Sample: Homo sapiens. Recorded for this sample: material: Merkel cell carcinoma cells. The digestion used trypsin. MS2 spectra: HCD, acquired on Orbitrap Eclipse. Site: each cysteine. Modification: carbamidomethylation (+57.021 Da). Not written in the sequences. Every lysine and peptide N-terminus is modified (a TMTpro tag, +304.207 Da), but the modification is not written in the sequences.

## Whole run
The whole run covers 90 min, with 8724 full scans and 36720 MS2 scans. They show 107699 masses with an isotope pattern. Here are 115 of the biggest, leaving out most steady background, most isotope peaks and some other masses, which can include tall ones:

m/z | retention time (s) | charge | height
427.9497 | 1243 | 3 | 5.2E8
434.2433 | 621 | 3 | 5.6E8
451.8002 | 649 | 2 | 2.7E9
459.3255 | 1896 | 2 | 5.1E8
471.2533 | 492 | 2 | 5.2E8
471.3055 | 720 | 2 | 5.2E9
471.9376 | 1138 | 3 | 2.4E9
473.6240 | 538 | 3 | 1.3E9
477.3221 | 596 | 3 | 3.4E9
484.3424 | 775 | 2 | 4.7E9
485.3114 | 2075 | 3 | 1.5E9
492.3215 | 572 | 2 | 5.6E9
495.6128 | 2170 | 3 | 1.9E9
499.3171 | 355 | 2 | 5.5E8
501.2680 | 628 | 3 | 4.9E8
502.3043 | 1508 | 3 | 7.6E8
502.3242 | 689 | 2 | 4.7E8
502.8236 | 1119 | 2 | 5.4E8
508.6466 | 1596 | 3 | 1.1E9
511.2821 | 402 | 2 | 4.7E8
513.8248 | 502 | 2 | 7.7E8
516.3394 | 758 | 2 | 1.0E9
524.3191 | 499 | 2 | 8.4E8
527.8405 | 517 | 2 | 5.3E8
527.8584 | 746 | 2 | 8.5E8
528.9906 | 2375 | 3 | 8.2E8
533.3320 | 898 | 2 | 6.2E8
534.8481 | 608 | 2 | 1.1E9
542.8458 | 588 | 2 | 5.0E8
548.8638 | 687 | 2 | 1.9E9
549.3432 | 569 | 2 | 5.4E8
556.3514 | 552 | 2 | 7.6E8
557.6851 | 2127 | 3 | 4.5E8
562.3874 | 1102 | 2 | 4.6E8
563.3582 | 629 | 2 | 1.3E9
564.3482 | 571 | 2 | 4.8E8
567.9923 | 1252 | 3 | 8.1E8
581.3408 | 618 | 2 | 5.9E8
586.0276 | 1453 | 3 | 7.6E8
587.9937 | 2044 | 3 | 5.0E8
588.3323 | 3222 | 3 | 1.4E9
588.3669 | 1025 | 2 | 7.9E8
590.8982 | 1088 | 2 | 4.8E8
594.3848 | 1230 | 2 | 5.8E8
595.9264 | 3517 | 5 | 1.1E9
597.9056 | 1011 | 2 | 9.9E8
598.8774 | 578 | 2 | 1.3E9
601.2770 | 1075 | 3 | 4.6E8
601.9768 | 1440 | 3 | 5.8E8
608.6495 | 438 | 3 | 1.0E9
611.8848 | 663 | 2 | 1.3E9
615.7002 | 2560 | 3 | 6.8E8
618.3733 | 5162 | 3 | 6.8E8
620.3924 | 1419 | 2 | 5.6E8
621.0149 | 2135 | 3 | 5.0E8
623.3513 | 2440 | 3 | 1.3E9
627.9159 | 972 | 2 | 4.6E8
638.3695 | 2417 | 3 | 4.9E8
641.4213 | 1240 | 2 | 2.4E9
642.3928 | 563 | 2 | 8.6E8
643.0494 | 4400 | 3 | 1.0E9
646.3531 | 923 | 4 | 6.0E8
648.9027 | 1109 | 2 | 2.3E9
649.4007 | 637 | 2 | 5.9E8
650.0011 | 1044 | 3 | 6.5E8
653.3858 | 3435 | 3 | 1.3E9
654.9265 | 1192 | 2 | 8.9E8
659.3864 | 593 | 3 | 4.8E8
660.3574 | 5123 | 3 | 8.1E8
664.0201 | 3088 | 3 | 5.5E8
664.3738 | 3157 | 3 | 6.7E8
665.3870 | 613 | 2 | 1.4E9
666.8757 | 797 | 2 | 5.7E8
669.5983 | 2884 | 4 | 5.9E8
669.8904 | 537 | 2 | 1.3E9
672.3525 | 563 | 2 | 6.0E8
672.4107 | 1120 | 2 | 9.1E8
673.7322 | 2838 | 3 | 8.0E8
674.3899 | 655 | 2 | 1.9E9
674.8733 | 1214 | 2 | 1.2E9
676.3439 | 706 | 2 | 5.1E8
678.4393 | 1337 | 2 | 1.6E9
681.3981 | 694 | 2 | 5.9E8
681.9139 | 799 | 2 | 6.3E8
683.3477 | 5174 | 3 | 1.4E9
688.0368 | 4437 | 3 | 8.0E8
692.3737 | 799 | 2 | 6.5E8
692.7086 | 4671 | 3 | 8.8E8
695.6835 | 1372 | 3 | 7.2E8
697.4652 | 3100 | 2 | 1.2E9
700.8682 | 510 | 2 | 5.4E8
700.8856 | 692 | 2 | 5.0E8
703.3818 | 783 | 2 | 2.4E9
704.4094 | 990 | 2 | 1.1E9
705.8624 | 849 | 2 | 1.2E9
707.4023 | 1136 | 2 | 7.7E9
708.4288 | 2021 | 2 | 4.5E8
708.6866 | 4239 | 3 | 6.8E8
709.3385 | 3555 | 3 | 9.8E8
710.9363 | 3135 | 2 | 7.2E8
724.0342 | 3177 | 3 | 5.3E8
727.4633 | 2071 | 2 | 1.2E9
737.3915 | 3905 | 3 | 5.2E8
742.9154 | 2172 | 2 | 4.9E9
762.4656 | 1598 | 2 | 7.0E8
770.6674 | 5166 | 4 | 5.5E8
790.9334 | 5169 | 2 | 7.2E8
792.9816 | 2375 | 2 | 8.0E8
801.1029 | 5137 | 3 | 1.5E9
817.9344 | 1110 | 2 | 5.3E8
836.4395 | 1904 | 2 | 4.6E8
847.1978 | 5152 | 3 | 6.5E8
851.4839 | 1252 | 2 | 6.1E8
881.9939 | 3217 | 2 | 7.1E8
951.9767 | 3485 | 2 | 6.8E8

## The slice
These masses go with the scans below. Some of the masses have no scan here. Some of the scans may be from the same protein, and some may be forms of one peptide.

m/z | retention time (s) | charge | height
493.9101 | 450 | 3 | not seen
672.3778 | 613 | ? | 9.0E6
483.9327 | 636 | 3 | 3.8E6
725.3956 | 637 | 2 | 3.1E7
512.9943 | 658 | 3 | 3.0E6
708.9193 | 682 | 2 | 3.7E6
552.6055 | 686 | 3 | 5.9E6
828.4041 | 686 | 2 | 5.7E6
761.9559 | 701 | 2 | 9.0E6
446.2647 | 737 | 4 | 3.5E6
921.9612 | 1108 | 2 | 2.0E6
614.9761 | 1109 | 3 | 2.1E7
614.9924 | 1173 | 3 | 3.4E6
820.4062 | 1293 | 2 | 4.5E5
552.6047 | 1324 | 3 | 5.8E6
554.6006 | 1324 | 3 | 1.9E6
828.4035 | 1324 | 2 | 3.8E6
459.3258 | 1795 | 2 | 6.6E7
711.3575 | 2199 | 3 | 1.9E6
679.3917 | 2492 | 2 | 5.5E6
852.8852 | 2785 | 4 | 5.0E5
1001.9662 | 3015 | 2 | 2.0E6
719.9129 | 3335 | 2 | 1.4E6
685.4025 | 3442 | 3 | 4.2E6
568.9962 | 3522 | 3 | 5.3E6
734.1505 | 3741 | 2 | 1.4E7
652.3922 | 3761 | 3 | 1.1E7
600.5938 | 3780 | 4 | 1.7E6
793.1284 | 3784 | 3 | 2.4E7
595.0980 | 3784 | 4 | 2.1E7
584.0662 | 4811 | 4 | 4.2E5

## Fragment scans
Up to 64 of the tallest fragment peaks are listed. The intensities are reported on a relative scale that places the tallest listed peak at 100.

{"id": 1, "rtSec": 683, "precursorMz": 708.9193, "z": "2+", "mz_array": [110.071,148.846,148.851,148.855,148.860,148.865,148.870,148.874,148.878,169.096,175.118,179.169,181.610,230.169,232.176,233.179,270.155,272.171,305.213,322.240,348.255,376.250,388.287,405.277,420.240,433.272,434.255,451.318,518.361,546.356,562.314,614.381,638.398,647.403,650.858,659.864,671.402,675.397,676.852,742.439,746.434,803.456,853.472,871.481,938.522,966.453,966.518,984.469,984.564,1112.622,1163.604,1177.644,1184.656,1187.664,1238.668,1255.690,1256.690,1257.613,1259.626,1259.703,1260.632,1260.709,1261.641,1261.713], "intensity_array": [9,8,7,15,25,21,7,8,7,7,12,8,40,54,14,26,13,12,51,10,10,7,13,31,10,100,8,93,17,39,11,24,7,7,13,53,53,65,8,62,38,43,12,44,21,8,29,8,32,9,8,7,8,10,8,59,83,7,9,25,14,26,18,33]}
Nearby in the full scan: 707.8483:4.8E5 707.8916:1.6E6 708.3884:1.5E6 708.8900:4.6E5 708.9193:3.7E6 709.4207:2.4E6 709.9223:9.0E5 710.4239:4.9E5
Match: QIEAGYK, very high, 99%
From: Phosphatidylinositol-3,5-bisphosphate 3-phosphatase MTMR4 (MTMR4, Q9NYA4)
Peak identities: 451.318: y1 | 614.381: y2 | 671.402: y3 | 742.439: y4 | 871.481: y5 | 984.564: y6 | 433.272: b1 | 546.356: b2 | 675.397: b3 | 746.434: b4 | 803.456: b5 | 966.518: b6 | 853.472: y5-H2O | 405.277: a1 | 518.361: a2 | 647.403: a3 | 938.522: a6 | 305.213: whole tag

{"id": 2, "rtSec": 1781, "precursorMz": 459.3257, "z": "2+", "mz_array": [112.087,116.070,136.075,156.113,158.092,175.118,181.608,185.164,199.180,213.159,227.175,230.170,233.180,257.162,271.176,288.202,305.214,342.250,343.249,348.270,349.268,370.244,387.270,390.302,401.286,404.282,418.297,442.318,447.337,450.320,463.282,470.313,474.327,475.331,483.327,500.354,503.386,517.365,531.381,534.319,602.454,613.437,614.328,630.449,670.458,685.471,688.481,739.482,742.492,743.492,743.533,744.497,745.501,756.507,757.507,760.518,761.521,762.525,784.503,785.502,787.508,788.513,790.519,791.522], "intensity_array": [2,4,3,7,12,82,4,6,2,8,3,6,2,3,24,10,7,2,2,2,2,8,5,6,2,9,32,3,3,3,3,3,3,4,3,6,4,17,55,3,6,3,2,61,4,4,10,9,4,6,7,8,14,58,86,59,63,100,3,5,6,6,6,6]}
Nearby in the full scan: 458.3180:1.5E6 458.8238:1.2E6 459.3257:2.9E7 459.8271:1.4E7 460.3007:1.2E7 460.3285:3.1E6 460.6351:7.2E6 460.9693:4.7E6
Match: not identified

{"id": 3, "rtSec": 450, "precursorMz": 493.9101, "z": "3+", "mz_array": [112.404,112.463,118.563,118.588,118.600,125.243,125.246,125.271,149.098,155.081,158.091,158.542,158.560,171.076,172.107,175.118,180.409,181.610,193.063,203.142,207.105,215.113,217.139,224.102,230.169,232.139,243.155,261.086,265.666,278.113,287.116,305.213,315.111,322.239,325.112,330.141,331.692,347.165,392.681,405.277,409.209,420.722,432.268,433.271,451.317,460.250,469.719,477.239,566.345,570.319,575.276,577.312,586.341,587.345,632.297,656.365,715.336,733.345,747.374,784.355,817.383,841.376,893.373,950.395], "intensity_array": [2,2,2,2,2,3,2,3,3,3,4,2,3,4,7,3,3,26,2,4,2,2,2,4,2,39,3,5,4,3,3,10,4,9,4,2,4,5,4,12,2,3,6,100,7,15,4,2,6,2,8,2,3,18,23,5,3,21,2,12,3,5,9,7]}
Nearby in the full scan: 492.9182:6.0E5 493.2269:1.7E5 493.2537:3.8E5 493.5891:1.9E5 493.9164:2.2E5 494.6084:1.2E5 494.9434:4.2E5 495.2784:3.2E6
Match: QPGCTGDLDGR, very high, 99%
From: DDB1- and CUL4-associated factor 5 (DCAF5, Q96JK2)
Peak identities: 175.118: y1 | 232.139: y2 | 347.165: y3 | 460.250: y4 | 575.276: y5 | 632.297: y6 | 733.345: y7 | 893.373: y8 | 950.395: y9 | 433.271: b1 | 587.345: b3 | 747.374: b4 | 158.091: y1-NH3 | 215.113: y2-NH3 | 330.141: y3-NH3 | 715.336: y7-H2O | 570.319: b3-NH3 | 405.277: a1 | 155.081: internal-PG | 315.111: internal-PGC | 305.213: whole tag

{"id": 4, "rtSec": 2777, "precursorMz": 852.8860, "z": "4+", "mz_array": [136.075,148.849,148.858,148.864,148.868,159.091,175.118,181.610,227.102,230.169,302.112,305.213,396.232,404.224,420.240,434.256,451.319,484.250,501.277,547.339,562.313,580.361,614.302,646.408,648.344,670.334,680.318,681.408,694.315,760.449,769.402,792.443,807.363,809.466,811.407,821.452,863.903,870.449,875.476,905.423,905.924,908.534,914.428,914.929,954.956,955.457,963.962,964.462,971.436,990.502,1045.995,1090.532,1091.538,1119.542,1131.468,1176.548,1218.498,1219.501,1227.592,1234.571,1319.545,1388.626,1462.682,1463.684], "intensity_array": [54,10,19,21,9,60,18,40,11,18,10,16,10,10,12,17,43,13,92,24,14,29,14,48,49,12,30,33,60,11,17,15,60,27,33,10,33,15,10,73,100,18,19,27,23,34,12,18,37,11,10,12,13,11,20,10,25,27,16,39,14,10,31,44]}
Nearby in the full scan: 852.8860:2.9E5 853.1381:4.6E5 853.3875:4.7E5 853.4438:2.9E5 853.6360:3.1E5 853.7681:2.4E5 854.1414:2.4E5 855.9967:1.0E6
Match: DYSVTYGHCPEITVYTSCCYFPSAAR, very high, 99%
From: Carboxypeptidase D (CPD, O75976)
Peak identities: 175.118: y1 | 404.224: y4 | 501.277: y5 | 648.344: y6 | 811.407: y7 | 971.436: y8 | 1131.468: y9 | 1218.498: y10 | 1319.545: y11 | 420.240: b1 | 670.334: b3 | 769.402: b4 | 870.449: b5 | 1090.532: b7 | 1227.592: b8 | 614.302: b8^2+ | 694.315: b9^2+ | 807.363: b11^2+ | 863.903: b12^2+ | 914.428: b13^2+ | 963.962: b14^2+ | 484.250: y5-NH3 | 905.423: b13-H2O^2+ | 954.956: b14-H2O^2+ | 227.102: internal-PE | 136.075: immonium Y | 305.213: whole tag | 905.924: b13-H2O^2+ isotope | 914.929: b13^2+ isotope | 955.457: b14-H2O^2+ isotope | 964.462: b14^2+ isotope | 1091.538: b7 isotope | 1219.501: y10 isotope
Probably co-isolated: ELVNDDEDIDWVQTEK, charge 3, m/z 852.77; its peaks: 451.319: y1 | 547.339: b2 | 580.361: y2 | 646.408: b3 | 681.408: y3 | 760.449: b4 | 809.466: y4 | 875.476: b5 | 908.534: y5 | 990.502: b6 | 1119.542: b7 | 1234.571: b8 | 1462.682: b10

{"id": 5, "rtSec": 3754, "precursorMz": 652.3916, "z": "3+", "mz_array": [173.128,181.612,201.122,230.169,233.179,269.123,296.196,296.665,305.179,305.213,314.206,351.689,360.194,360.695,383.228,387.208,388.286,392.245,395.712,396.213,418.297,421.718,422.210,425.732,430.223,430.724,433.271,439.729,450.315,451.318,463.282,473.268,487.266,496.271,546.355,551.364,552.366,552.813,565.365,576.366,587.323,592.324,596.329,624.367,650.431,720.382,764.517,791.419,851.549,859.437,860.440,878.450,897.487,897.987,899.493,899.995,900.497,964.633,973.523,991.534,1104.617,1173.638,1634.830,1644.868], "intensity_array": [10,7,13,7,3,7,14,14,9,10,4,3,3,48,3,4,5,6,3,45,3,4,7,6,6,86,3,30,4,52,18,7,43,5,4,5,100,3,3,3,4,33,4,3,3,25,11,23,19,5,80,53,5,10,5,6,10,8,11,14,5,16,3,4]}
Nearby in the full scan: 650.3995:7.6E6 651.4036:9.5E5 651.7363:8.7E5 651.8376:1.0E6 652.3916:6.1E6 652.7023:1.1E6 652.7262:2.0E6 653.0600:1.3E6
Match: SAEQASILSLVTK, very high, 99%
From: Interleukin enhancer-binding factor 2 (ILF2, Q12905)
Peak identities: 451.318: y1 | 552.366: y2 | 764.517: y4 | 851.549: y5 | 964.633: y6 | 392.245: b1 | 463.282: b2 | 592.324: b3 | 720.382: b4 | 791.419: b5 | 878.450: b6 | 991.534: b7 | 1104.617: b8 | 860.440: b6-H2O | 973.523: b7-H2O | 1173.638: b9-H2O | 173.128: internal-SI-CO | 201.122: internal-SI | 296.196: internal-SIL-H2O | 314.206: internal-SIL | 305.213: whole tag

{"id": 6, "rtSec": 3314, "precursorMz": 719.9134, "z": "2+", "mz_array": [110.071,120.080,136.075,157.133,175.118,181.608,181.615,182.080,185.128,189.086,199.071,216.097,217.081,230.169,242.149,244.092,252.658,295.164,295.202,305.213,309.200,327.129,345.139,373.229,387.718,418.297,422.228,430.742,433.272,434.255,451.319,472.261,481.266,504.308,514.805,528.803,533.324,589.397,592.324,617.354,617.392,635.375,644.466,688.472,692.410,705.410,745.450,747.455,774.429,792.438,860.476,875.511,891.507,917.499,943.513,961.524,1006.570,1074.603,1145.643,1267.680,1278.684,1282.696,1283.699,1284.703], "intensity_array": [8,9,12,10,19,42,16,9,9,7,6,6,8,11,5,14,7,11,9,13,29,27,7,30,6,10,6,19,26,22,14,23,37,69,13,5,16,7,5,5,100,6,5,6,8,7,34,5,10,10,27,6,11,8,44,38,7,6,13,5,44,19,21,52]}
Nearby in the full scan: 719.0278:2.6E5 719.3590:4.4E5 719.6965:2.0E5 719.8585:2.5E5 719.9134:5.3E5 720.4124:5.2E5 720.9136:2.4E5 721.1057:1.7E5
Match: ETVIQFLER, high, 90%
From: Nucleolar pre-ribosomal-associated protein 1 (URB1, O60287)
Peak identities: 175.118: y1 | 434.255: b1 | 747.455: b4 | 875.511: b5 | 120.080: immonium F | 305.213: whole tag

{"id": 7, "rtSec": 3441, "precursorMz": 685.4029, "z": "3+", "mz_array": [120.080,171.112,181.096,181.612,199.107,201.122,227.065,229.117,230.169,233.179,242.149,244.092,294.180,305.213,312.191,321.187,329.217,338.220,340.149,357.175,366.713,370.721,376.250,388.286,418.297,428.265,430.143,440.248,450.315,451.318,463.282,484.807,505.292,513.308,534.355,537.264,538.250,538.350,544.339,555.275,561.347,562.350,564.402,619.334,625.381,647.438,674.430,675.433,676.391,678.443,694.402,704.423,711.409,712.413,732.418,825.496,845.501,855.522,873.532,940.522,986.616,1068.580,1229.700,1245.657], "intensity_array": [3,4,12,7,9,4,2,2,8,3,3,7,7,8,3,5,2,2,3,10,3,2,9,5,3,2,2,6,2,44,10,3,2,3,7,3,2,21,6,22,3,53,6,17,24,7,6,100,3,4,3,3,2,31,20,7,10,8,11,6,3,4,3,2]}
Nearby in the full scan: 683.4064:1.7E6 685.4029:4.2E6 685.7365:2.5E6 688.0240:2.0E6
Match: ASVIPTLQDLSSSK, very high, 99%
From: Nuclear receptor coactivator 6 (NCOA6, Q14686)
Peak identities: 451.318: y1 | 538.350: y2 | 625.381: y3 | 712.413: y4 | 825.496: y5 | 940.522: y6 | 1068.580: y7 | 376.250: b1 | 463.282: b2 | 562.350: b3 | 675.433: b4 | 873.532: b6 | 986.616: b7 | 1229.700: b9 | 694.402: y4-H2O | 544.339: b3-H2O | 855.522: b6-H2O | 534.355: a3 | 647.438: a4 | 171.112: internal-PT-CO | 181.096: internal-PT-H2O | 199.107: internal-PT | 201.122: internal-LS | 229.117: internal-DL | 242.149: internal-LQ | 244.092: internal-QD | 294.180: internal-IPT-H2O | 312.191: internal-IPT | 357.175: internal-LQD | 440.248: internal-PTLQ | 555.275: internal-PTLQD | 305.213: whole tag
Probably co-isolated: AENLLLDGDMNIK, charge 3, m/z 685.38; its peaks: 505.292: b2 | 564.402: y2 | 619.334: b3 | 678.443: y3 | 732.418: b4 | 845.501: b5 | 1245.657: b9

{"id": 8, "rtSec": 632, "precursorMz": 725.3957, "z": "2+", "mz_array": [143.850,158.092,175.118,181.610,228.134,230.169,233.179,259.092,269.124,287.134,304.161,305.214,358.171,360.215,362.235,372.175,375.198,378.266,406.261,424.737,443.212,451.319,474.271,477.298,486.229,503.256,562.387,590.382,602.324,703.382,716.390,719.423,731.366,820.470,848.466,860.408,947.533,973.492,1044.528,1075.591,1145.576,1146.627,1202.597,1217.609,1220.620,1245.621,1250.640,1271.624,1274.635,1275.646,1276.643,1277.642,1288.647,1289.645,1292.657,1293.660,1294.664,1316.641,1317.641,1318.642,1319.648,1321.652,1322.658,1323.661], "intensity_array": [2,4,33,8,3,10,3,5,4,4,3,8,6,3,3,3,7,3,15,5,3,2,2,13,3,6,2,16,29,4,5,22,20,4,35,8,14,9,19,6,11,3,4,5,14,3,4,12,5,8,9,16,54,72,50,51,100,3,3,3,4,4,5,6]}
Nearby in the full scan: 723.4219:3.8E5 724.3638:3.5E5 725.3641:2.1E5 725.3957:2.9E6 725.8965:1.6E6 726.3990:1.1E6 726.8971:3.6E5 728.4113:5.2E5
Match: TAIEEVQAER, very high, 99%
From: Prolyl 3-hydroxylase 1 (P3H1, Q32P28)
Peak identities: 175.118: y1 | 304.161: y2 | 375.198: y3 | 503.256: y4 | 602.324: y5 | 731.366: y6 | 860.408: y7 | 973.492: y8 | 1044.528: y9 | 406.261: b1 | 477.298: b2 | 590.382: b3 | 719.423: b4 | 848.466: b5 | 947.533: b6 | 1075.591: b7 | 1146.627: b8 | 158.092: y1-NH3 | 287.134: y2-NH3 | 358.171: y3-NH3 | 486.229: y4-NH3 | 378.266: a1 | 562.387: a3 | 820.470: a5 | 716.390: precursor-H2O^2+ | 372.175: internal-IEE | 443.212: internal-AIEE | 305.214: whole tag

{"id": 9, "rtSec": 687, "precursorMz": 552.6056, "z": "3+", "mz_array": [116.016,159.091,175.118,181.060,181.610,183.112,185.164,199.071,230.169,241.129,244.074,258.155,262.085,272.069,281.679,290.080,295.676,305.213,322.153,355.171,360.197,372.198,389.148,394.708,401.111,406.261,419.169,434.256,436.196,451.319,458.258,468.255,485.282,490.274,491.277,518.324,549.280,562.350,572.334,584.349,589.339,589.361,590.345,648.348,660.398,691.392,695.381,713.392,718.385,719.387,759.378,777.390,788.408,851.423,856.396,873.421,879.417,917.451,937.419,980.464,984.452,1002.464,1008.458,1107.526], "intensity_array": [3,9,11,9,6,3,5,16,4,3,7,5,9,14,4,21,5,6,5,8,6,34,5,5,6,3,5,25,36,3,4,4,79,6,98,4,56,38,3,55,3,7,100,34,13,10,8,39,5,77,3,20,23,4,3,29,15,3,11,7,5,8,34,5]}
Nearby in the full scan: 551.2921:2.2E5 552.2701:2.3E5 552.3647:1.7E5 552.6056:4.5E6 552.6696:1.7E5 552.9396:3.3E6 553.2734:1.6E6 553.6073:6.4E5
Match: EGVECEVINM[Oxidation]R, very high, 99%
From: Pyruvate dehydrogenase E1 component subunit beta, mitochondrial (PDHB, P11177)
Peak identities: 175.118: y1 | 322.153: y2 | 436.196: y3 | 549.280: y4 | 648.348: y5 | 777.390: y6 | 937.419: y7 | 434.256: b1 | 491.277: b2 | 590.345: b3 | 719.387: b4 | 879.417: b5 | 1008.458: b6 | 1107.526: b7 | 258.155: y2-CH4SO | 372.198: y3-CH4SO | 419.169: y3-NH3 | 485.282: y4-CH4SO | 584.349: y5-CH4SO | 713.392: y6-CH4SO | 759.378: y6-H2O | 873.421: y7-CH4SO | 1002.464: y8-CH4SO | 572.334: b3-H2O | 406.261: a1 | 562.350: a3 | 691.392: a4 | 851.423: a5 | 980.464: a6 | 262.085: internal-NM[Oxidation] | 272.069: internal-EC-H2O | 290.080: internal-EC | 389.148: internal-VEC | 305.213: whole tag

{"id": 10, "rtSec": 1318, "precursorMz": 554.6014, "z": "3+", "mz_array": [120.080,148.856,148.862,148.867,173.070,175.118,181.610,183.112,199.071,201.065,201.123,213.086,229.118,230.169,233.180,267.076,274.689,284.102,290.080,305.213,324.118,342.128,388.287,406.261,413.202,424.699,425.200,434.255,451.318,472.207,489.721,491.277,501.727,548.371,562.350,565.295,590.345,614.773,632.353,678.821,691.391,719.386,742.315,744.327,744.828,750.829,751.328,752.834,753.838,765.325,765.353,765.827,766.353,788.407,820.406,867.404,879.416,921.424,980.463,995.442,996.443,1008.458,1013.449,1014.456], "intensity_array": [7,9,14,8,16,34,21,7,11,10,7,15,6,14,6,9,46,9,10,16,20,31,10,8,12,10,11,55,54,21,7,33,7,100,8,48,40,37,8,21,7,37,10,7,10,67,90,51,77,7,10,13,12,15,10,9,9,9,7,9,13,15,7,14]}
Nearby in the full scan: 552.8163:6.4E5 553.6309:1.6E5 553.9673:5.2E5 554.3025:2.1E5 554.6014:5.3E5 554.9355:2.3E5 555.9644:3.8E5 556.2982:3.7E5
Against scan 9, the neutral mass is about 5.99 Da heavier. The peaks in common include that scan's b1, b2, b3, b4, b5 and y1.
Match: EGVECEVINMR with a sodium ion in place of a proton (+21.982 Da) (unlocalised), high, 90%
From: Pyruvate dehydrogenase E1 component subunit beta, mitochondrial (PDHB, P11177)
Peak identities: 175.118: y1 | 632.353: y5 | 472.207: y7^2+ | 614.773: y10^2+ | 434.255: b1 | 491.277: b2 | 590.345: b3 | 719.386: b4 | 879.416: b5 | 766.353: y6-NH3 | 406.261: a1 | 562.350: a3 | 691.391: a4 | 305.213: whole tag

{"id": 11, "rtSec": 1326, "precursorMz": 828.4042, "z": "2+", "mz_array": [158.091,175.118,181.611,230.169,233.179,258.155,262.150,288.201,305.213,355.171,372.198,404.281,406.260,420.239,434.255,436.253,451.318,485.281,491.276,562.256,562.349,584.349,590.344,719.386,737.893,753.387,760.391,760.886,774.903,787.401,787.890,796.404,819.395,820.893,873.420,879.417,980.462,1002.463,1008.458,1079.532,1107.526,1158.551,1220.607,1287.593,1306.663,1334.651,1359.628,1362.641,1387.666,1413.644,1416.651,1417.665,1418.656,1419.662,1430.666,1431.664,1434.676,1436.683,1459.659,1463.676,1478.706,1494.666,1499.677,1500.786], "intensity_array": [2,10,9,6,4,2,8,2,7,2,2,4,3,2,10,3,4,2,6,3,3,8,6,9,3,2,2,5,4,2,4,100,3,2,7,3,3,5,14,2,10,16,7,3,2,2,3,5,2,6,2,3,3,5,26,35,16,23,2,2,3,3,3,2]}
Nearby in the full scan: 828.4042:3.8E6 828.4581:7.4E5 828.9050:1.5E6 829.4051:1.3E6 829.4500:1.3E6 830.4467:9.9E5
The same neutral mass as scan 9, in a different charge state, but 11 min later. The peaks in common include that scan's b1, b2, b3, b4, b5, b6, b7 and y1.
Match: EGVECEVINM[Oxidation]R, very high, 99%
From: Pyruvate dehydrogenase E1 component subunit beta, mitochondrial (PDHB, P11177)
Peak identities: 175.118: y1 | 434.255: b1 | 491.276: b2 | 590.344: b3 | 719.386: b4 | 879.417: b5 | 1008.458: b6 | 1107.526: b7 | 1220.607: b8 | 1334.651: b9 | 158.091: y1-NH3 | 258.155: y2-CH4SO | 372.198: y3-CH4SO | 485.281: y4-CH4SO | 584.349: y5-CH4SO | 873.420: y7-CH4SO | 1002.463: y8-CH4SO | 1158.551: y10-CH4SO | 1463.676: b10-H2O | 406.260: a1 | 562.349: a3 | 980.462: a6 | 1079.532: a7 | 1306.663: a9 | 796.404: precursor-CH4SO^2+ | 819.395: precursor-H2O^2+ | 305.213: whole tag

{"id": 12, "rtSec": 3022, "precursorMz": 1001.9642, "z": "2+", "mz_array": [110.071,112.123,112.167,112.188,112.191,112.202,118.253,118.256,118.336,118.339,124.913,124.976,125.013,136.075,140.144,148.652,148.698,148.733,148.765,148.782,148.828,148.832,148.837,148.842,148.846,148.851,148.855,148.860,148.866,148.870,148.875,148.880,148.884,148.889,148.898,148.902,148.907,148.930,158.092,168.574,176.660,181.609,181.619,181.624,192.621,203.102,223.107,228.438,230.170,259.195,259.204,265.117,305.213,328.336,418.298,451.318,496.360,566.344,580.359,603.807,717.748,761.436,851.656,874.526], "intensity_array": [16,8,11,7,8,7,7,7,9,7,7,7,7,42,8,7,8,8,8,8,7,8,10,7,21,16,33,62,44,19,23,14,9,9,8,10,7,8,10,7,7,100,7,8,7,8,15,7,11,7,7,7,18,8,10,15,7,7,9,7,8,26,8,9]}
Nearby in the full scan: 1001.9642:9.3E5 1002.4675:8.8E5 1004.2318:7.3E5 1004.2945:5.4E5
Match: unassigned

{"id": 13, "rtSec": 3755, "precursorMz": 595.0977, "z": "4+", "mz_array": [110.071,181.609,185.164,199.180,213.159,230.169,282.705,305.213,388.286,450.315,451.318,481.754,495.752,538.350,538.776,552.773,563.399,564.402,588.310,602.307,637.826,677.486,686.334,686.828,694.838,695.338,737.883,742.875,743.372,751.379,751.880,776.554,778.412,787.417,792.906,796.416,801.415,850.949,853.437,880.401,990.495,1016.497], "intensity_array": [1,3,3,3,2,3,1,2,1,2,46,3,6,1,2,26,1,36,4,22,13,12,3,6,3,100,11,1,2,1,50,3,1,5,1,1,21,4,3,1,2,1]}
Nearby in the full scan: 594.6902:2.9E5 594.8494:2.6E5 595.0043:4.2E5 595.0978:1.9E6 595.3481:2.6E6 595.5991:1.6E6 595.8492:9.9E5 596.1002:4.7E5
Match: GTMTTGHNVADLVVILK, very high, 99%
From: Interleukin enhancer-binding factor 2 (ILF2, Q12905)
Peak identities: 451.318: y1 | 564.402: y2 | 282.705: y2^2+ | 677.486: y3 | 776.554: y4 | 796.416: b5 | 853.437: b6 | 990.495: b7 | 495.752: b7^2+ | 552.773: b8^2+ | 602.307: b9^2+ | 637.826: b10^2+ | 695.338: b11^2+ | 751.880: b12^2+ | 801.415: b13^2+ | 850.949: b14^2+ | 778.412: b5-H2O | 686.334: b11-H2O^2+ | 686.828: b11-NH3^2+ | 742.875: b12-H2O^2+ | 743.372: b12-NH3^2+ | 792.906: b13-NH3^2+ | 185.164: internal-LV-CO | 213.159: internal-LV | 110.071: immonium H | 305.213: whole tag

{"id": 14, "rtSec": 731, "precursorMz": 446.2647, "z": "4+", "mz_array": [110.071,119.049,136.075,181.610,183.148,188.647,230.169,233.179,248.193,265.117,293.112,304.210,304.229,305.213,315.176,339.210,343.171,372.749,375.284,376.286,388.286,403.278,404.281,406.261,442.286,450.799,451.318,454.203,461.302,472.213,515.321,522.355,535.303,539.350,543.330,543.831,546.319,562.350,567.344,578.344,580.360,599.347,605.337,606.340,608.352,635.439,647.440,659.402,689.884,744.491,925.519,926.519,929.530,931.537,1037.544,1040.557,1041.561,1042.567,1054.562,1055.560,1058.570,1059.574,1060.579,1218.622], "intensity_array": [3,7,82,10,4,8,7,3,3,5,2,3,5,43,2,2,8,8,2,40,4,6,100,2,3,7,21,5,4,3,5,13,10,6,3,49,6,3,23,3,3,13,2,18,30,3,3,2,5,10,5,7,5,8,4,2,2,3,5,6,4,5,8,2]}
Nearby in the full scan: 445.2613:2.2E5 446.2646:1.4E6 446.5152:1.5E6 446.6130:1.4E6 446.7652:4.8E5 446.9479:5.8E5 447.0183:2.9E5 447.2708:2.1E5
Match: VYEGERPLT[Dehydrated]K, high, 85%
From: Endoplasmic reticulum chaperone BiP (HSPA5, P11021)
Peak identities: 451.318: y1 | 647.440: y3 | 744.491: y4 | 372.749: y4^2+ | 450.799: y5^2+ | 515.321: y6^2+ | 543.831: y7^2+ | 608.352: y8^2+ | 689.884: y9^2+ | 404.281: b1 | 567.344: b2 | 442.286: y5-NH3^2+ | 599.347: y8-H2O^2+ | 376.286: a1 | 539.350: a2 | 265.117: internal-YE-CO | 293.112: internal-YE | 343.171: internal-GER | 472.213: internal-EGER | 136.075: immonium Y | 305.213: whole tag

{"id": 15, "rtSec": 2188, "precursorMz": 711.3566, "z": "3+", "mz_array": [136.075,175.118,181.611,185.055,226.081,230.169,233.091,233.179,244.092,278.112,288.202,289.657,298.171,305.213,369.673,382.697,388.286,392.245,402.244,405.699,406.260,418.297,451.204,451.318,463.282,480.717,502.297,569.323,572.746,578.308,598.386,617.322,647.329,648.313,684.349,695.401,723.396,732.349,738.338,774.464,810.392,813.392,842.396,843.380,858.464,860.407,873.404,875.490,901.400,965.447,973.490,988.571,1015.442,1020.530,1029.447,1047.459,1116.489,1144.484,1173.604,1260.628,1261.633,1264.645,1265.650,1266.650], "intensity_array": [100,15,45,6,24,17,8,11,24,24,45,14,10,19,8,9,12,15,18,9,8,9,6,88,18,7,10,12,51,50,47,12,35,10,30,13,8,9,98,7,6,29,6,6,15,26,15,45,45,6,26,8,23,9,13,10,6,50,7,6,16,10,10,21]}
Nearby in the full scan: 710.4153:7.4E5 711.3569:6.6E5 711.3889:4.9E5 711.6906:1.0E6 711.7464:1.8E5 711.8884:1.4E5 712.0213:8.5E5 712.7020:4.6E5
Match: SADCYNEIYNFK, very high, 99%
From: Transmembrane protein 87A (TMEM87A, Q8NBN3)
Peak identities: 451.318: y1 | 598.386: y2 | 875.490: y4 | 988.571: y5 | 392.245: b1 | 463.282: b2 | 578.308: b3 | 738.338: b4 | 901.400: b5 | 1015.442: b6 | 1144.484: b7 | 695.401: y3-NH3 | 858.464: y4-NH3 | 873.404: a5 | 1116.489: a7 | 226.081: internal-NE-H2O | 244.092: internal-NE | 278.112: internal-YN | 136.075: immonium Y | 305.213: whole tag

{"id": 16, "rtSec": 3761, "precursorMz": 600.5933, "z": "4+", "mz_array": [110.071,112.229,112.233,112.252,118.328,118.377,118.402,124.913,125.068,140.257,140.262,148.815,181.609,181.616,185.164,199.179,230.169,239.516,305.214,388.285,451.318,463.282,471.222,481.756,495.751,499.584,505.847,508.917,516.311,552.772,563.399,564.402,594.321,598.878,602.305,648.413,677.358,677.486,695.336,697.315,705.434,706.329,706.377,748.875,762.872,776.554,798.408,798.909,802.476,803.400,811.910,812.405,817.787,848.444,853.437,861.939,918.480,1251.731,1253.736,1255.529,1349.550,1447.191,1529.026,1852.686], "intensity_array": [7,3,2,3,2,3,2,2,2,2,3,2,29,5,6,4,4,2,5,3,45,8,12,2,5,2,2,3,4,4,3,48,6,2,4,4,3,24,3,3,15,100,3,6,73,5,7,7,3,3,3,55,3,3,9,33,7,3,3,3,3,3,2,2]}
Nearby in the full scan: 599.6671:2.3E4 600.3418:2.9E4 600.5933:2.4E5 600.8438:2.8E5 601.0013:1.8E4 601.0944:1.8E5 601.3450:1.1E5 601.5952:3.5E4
Against scan 13, this peptide measures about 21.98 Da heavier. Shared peaks include scan 13's b6, b7^2+, b8^2+, b9^2+, y1, y2, y3 and y4. Moved by the same mass, divided by the ion's charge: that scan's b11^2+ to 706.329, b12^2+ to 762.872, b13^2+ to 812.405, b14^2+ to 861.939.
Match: GTMTTGHNVADLVVILK plus a sodium ion in place of a proton (+21.982 Da), site not determined, high, 90%
From: Interleukin enhancer-binding factor 2 (ILF2, Q12905)
Peak identities: 451.318: y1 | 564.402: y2 | 677.486: y3 | 776.554: y4 | 598.878: y8^2+ | 648.413: y9^2+ | 705.434: y10^2+ | 516.311: y11^3+ | 802.476: y12^2+ | 463.282: b2 | 594.321: b3 | 853.437: b6 | 495.751: b7^2+ | 552.772: b8^2+ | 602.305: b9^2+ | 706.329: b11^2+ | 762.872: b12^2+ | 812.405: b13^2+ | 861.939: b14^2+ | 918.480: b15^2+ | 677.358: b4-H2O | 803.400: b13-H2O^2+ | 110.071: immonium H | 305.214: whole tag

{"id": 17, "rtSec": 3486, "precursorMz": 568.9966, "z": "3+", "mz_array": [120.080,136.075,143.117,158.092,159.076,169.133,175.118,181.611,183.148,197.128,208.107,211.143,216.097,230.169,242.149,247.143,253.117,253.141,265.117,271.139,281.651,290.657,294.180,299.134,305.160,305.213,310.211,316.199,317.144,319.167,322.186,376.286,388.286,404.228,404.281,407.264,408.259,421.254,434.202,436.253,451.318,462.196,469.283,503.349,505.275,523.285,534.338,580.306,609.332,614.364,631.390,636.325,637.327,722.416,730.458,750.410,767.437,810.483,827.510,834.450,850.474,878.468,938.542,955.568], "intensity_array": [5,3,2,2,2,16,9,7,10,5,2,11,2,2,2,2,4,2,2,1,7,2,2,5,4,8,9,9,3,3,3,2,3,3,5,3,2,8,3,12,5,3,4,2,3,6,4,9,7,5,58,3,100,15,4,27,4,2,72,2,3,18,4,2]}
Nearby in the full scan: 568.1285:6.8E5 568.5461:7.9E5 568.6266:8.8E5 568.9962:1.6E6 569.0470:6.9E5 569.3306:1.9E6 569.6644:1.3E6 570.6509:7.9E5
Match: MSGGLQPVPIVFR, very high, 99%
From: Pyruvate dehydrogenase E1 component subunit beta, mitochondrial (PDHB, P11177)
Peak identities: 175.118: y1 | 322.186: y2 | 421.254: y3 | 534.338: y4 | 631.390: y5 | 316.199: y5^2+ | 730.458: y6 | 827.510: y7 | 955.568: y8 | 436.253: b1 | 523.285: b2 | 580.306: b3 | 637.327: b4 | 750.410: b5 | 878.468: b6 | 158.092: y1-NH3 | 305.160: y2-NH3 | 404.228: y3-NH3 | 614.364: y5-NH3 | 810.483: y7-NH3 | 938.542: y8-NH3 | 505.275: b2-H2O | 408.259: a1 | 609.332: a4 | 722.416: a5 | 850.474: a6 | 169.133: internal-PV-CO | 183.148: internal-PI-CO | 197.128: internal-PV | 211.143: internal-PI | 242.149: internal-LQ | 247.143: internal-VF | 294.180: internal-PVP | 310.211: internal-VPI | 407.264: internal-PVPI | 120.080: immonium F | 305.213: whole tag

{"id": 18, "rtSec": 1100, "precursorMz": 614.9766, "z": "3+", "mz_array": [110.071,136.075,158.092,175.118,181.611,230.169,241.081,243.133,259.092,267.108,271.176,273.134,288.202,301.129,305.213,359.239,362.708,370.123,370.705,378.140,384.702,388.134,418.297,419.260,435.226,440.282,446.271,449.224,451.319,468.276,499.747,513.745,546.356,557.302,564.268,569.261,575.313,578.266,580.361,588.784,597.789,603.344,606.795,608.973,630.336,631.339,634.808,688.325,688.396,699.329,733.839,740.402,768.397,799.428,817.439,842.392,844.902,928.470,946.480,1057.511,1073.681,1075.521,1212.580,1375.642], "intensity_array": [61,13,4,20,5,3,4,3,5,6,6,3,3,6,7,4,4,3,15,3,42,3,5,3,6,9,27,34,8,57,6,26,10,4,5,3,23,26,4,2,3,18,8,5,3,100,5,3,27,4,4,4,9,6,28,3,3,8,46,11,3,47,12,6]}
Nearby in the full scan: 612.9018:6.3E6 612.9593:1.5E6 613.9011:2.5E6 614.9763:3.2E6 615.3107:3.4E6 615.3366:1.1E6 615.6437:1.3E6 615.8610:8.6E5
Match: YYHEEELESALR, very high, 99%
From: Carboxypeptidase D (CPD, O75976)
Peak identities: 175.118: y1 | 288.202: y2 | 359.239: y3 | 446.271: y4 | 575.313: y5 | 688.396: y6 | 817.439: y7 | 946.480: y8 | 1075.521: y9 | 1212.580: y10 | 606.795: y10^2+ | 1375.642: y11 | 688.325: y11^2+ | 468.276: b1 | 631.339: b2 | 768.397: b3 | 384.702: b3^2+ | 449.224: b4^2+ | 513.745: b5^2+ | 578.266: b6^2+ | 634.808: b7^2+ | 699.329: b8^2+ | 158.092: y1-NH3 | 271.176: y2-NH3 | 557.302: y5-H2O | 799.428: y7-H2O | 928.470: y8-H2O | 1057.511: y9-H2O | 597.789: y10-H2O^2+ | 569.261: b6-H2O^2+ | 733.839: b9-H2O^2+ | 440.282: a1 | 603.344: a2 | 740.402: a3 | 608.973: precursor-H2O^3+ | 241.081: internal-EE-H2O | 243.133: internal-EL | 259.092: internal-EE | 267.108: internal-HE | 273.134: internal-YH-CO | 301.129: internal-YH | 370.123: internal-EEE-H2O | 388.134: internal-EEE | 110.071: immonium H | 136.075: immonium Y | 305.213: whole tag

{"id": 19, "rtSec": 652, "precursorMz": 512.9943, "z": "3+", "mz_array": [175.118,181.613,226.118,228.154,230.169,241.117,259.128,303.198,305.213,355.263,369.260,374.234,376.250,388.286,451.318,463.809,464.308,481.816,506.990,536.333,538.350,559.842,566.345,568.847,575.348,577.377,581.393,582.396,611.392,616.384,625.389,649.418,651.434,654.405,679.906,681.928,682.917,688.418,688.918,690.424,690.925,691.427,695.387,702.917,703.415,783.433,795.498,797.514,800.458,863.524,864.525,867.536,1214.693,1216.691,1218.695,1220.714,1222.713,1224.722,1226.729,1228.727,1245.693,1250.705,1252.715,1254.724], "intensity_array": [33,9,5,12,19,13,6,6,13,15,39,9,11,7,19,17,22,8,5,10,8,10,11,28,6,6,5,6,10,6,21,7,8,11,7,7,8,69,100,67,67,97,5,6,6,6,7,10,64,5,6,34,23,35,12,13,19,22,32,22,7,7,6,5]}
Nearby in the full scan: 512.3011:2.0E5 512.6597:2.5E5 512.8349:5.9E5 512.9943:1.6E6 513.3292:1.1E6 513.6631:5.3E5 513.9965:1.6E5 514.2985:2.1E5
Match: KPQSSLLR, very high, 99%
From: DDB1- and CUL4-associated factor 5 (DCAF5, Q96JK2)
Peak identities: 175.118: y1 | 575.348: y5 | 800.458: y7 | 369.260: b1^2+ | 481.816: b3^2+ | 568.847: b5^2+ | 625.389: b6^2+ | 681.928: b7^2+ | 783.433: y7-NH3 | 559.842: b5-H2O^2+ | 616.384: b6-H2O^2+ | 506.990: precursor-H2O^3+ | 305.213: whole tag

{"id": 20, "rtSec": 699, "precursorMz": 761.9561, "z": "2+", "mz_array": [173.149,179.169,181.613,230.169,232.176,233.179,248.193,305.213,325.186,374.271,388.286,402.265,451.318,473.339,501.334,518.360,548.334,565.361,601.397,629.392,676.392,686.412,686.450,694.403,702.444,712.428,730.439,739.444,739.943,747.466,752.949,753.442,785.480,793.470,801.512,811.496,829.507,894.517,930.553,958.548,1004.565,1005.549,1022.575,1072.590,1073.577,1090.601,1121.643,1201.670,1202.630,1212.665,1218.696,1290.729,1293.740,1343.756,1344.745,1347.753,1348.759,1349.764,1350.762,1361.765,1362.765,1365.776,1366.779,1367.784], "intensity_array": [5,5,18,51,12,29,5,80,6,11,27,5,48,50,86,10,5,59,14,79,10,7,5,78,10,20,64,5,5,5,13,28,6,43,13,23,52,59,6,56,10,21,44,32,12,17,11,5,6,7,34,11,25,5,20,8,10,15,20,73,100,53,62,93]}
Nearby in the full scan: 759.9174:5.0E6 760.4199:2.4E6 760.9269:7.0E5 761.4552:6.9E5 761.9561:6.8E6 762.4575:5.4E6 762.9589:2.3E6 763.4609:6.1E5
Match: PVQTVENK, very high, 99%
From: Carboxypeptidase D (CPD, O75976)
Peak identities: 451.318: y1 | 565.361: y2 | 694.403: y3 | 793.470: y4 | 894.517: y5 | 1022.575: y6 | 1121.643: y7 | 402.265: b1 | 501.334: b2 | 629.392: b3 | 730.439: b4 | 829.507: b5 | 958.548: b6 | 1072.590: b7 | 548.334: y2-NH3 | 676.392: y3-H2O | 1004.565: y6-H2O | 1005.549: y6-NH3 | 712.428: b4-H2O | 811.496: b5-H2O | 374.271: a1 | 473.339: a2 | 601.397: a3 | 702.444: a4 | 801.512: a5 | 930.553: a6 | 752.949: precursor-H2O^2+ | 753.442: precursor-NH3^2+ | 305.213: whole tag

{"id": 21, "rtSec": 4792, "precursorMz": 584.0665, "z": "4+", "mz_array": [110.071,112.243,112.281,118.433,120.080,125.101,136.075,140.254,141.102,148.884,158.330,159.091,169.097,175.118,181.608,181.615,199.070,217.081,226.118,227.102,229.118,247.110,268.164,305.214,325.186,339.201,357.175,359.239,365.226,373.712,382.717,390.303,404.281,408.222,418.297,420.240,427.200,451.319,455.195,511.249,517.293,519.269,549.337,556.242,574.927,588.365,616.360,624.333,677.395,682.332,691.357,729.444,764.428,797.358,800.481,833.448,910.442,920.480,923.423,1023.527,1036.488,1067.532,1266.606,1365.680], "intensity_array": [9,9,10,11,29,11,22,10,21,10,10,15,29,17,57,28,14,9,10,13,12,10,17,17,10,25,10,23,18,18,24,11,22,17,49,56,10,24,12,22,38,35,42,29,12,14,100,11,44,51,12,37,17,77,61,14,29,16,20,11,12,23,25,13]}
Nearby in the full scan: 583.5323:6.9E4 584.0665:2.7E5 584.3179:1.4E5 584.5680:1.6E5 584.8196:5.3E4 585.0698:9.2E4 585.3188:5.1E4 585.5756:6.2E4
Match: DPVLAPAVGADLLDYCLAR, very high, 99%
From: Nucleolar pre-ribosomal-associated protein 1 (URB1, O60287)
Peak identities: 175.118: y1 | 359.239: y3 | 519.269: y4 | 682.332: y5 | 797.358: y6 | 910.442: y7 | 1023.527: y8 | 1266.606: y11 | 1365.680: y12 | 420.240: b1 | 517.293: b2 | 616.360: b3 | 729.444: b4 | 800.481: b5 | 588.365: a3 | 141.102: internal-AP-CO | 169.097: internal-AP | 229.118: internal-DL | 268.164: internal-PAV | 325.186: internal-PAVG | 339.201: internal-APAV | 357.175: internal-GADL | 511.249: internal-PAVGAD | 549.337: internal-PVLAPA | 136.075: immonium Y | 305.214: whole tag

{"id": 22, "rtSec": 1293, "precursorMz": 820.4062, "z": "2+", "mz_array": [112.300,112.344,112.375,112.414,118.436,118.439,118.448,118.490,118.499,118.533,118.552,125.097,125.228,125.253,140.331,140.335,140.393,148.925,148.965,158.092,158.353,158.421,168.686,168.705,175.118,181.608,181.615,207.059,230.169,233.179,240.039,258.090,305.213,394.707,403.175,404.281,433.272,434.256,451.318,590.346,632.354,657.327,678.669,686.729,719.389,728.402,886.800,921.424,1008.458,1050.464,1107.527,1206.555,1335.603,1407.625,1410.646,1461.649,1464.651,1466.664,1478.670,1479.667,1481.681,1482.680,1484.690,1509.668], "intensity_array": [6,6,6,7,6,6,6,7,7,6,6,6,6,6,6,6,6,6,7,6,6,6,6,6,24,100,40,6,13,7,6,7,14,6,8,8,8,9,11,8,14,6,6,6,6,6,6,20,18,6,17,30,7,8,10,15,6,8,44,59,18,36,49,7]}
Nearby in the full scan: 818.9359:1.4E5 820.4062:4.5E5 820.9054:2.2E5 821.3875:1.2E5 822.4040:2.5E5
Compared with scan 11, the neutral mass is about 16.00 Da lighter. Recurring here: scan 11's b1, b3, b4, b6, b7 and y1.
Match: EGVECEVINMR, very high, 99%
From: Pyruvate dehydrogenase E1 component subunit beta, mitochondrial (PDHB, P11177)
Peak identities: 175.118: y1 | 632.354: y5 | 921.424: y7 | 1050.464: y8 | 1206.555: y10 | 434.256: b1 | 590.346: b3 | 719.389: b4 | 1008.458: b6 | 1107.527: b7 | 158.092: y1-NH3 | 403.175: y3-NH3 | 305.213: whole tag

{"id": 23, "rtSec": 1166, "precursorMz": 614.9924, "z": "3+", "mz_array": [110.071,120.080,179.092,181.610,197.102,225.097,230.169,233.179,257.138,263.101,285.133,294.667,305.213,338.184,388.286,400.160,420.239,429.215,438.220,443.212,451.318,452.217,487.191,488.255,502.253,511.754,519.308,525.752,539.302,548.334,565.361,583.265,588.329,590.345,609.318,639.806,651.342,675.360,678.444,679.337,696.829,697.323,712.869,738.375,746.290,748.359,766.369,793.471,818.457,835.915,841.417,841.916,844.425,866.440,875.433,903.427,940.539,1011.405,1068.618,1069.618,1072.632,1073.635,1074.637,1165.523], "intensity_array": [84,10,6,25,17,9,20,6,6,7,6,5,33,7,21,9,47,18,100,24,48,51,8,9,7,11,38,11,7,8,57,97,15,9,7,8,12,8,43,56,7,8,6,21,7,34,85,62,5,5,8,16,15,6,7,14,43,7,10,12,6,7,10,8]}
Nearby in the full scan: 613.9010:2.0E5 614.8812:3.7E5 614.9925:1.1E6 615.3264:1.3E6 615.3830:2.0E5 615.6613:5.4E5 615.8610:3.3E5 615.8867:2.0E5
Match: DVCSHFDLNK, very high, 99%
From: Nucleolar pre-ribosomal-associated protein 1 (URB1, O60287)
Peak identities: 451.318: y1 | 565.361: y2 | 678.444: y3 | 793.471: y4 | 940.539: y5 | 539.302: y6^2+ | 420.239: b1 | 519.308: b2 | 679.337: b3 | 766.369: b4 | 903.427: b5 | 452.217: b5^2+ | 525.752: b6^2+ | 1165.523: b7 | 583.265: b7^2+ | 639.806: b8^2+ | 696.829: b9^2+ | 548.334: y2-NH3 | 748.359: b4-H2O | 443.212: b5-H2O^2+ | 651.342: a3 | 738.375: a4 | 875.433: a5 | 609.318: precursor-NH3^3+ | 197.102: internal-SH-CO | 225.097: internal-SH | 257.138: internal-HF-CO | 263.101: internal-FD | 285.133: internal-HF | 400.160: internal-HFD | 487.191: internal-SHFD | 110.071: immonium H | 120.080: immonium F | 305.213: whole tag

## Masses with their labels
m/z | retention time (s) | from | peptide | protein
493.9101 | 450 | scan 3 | QPGCTGDLDGR | DCAF5
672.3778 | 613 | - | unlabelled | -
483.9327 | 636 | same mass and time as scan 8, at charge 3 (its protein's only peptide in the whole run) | TAIEEVQAER | P3H1 (rests on one peptide)
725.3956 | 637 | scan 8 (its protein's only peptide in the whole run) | TAIEEVQAER | P3H1 (rests on one peptide)
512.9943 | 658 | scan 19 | KPQSSLLR | DCAF5
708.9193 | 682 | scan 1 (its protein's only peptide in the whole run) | QIEAGYK | MTMR4 (rests on one peptide)
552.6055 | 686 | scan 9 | EGVECEVINM[Oxidation]R | PDHB
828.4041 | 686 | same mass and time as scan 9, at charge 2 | EGVECEVINM[Oxidation]R | PDHB
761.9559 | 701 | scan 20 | PVQTVENK | CPD
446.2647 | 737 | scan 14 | VYEGERPLT[Dehydrated]K | HSPA5
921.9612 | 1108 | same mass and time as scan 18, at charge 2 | YYHEEELESALR | CPD
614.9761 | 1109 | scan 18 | YYHEEELESALR | CPD
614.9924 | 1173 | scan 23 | DVCSHFDLNK | URB1
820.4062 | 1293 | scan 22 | EGVECEVINMR | PDHB
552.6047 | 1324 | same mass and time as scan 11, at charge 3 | EGVECEVINM[Oxidation]R | PDHB
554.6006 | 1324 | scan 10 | EGVECEVINMR plus a sodium ion in place of a proton (+21.982 Da), site not determined | PDHB
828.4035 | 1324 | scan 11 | EGVECEVINM[Oxidation]R | PDHB
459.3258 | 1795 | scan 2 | unlabelled | -
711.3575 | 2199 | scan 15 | SADCYNEIYNFK | TMEM87A
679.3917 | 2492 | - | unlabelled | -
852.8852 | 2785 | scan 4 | DYSVTYGHCPEITVYTSCCYFPSAAR | CPD
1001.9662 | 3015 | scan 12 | unlabelled | -
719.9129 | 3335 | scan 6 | ETVIQFLER | URB1
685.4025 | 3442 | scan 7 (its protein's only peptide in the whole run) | ASVIPTLQDLSSSK | NCOA6 (rests on one peptide)
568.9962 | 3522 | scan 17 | MSGGLQPVPIVFR | PDHB
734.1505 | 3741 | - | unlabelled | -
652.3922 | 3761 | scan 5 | SAEQASILSLVTK | ILF2
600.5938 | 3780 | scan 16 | GTMTTGHNVADLVVILK, carrying a sodium ion in place of a proton (+21.982 Da) at an undetermined site | ILF2
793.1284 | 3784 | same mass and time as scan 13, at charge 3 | GTMTTGHNVADLVVILK | ILF2
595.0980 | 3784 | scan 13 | GTMTTGHNVADLVVILK | ILF2
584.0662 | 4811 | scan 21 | DPVLAPAVGADLLDYCLAR | URB1

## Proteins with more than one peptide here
- Scans 3 and 19: 2 peptides of DDB1- and CUL4-associated factor 5 (DCAF5, Q96JK2). These scans cover residues 219-226 and 365-375 of its 942 residues.
- Scans 4, 18 and 20: 3 peptides of Carboxypeptidase D (CPD, O75976). These scans cover residues 58-69, 1109-1116 and 1167-1192 of its 1380 residues.
- Scans 5, 13 and 16: 2 peptides of Interleukin enhancer-binding factor 2 (ILF2, Q12905). These scans cover residues 68-80 and 111-127 of its 390 residues.
- Scans 6, 21 and 23: 3 peptides of Nucleolar pre-ribosomal-associated protein 1 (URB1, O60287). These scans cover residues 167-176, 694-702 and 1207-1225 of its 2271 residues.
- Scans 9, 10, 11, 17 and 22: 2 peptides of Pyruvate dehydrogenase E1 component subunit beta, mitochondrial (PDHB, P11177). These scans cover residues 133-145 and 259-269 of its 359 residues.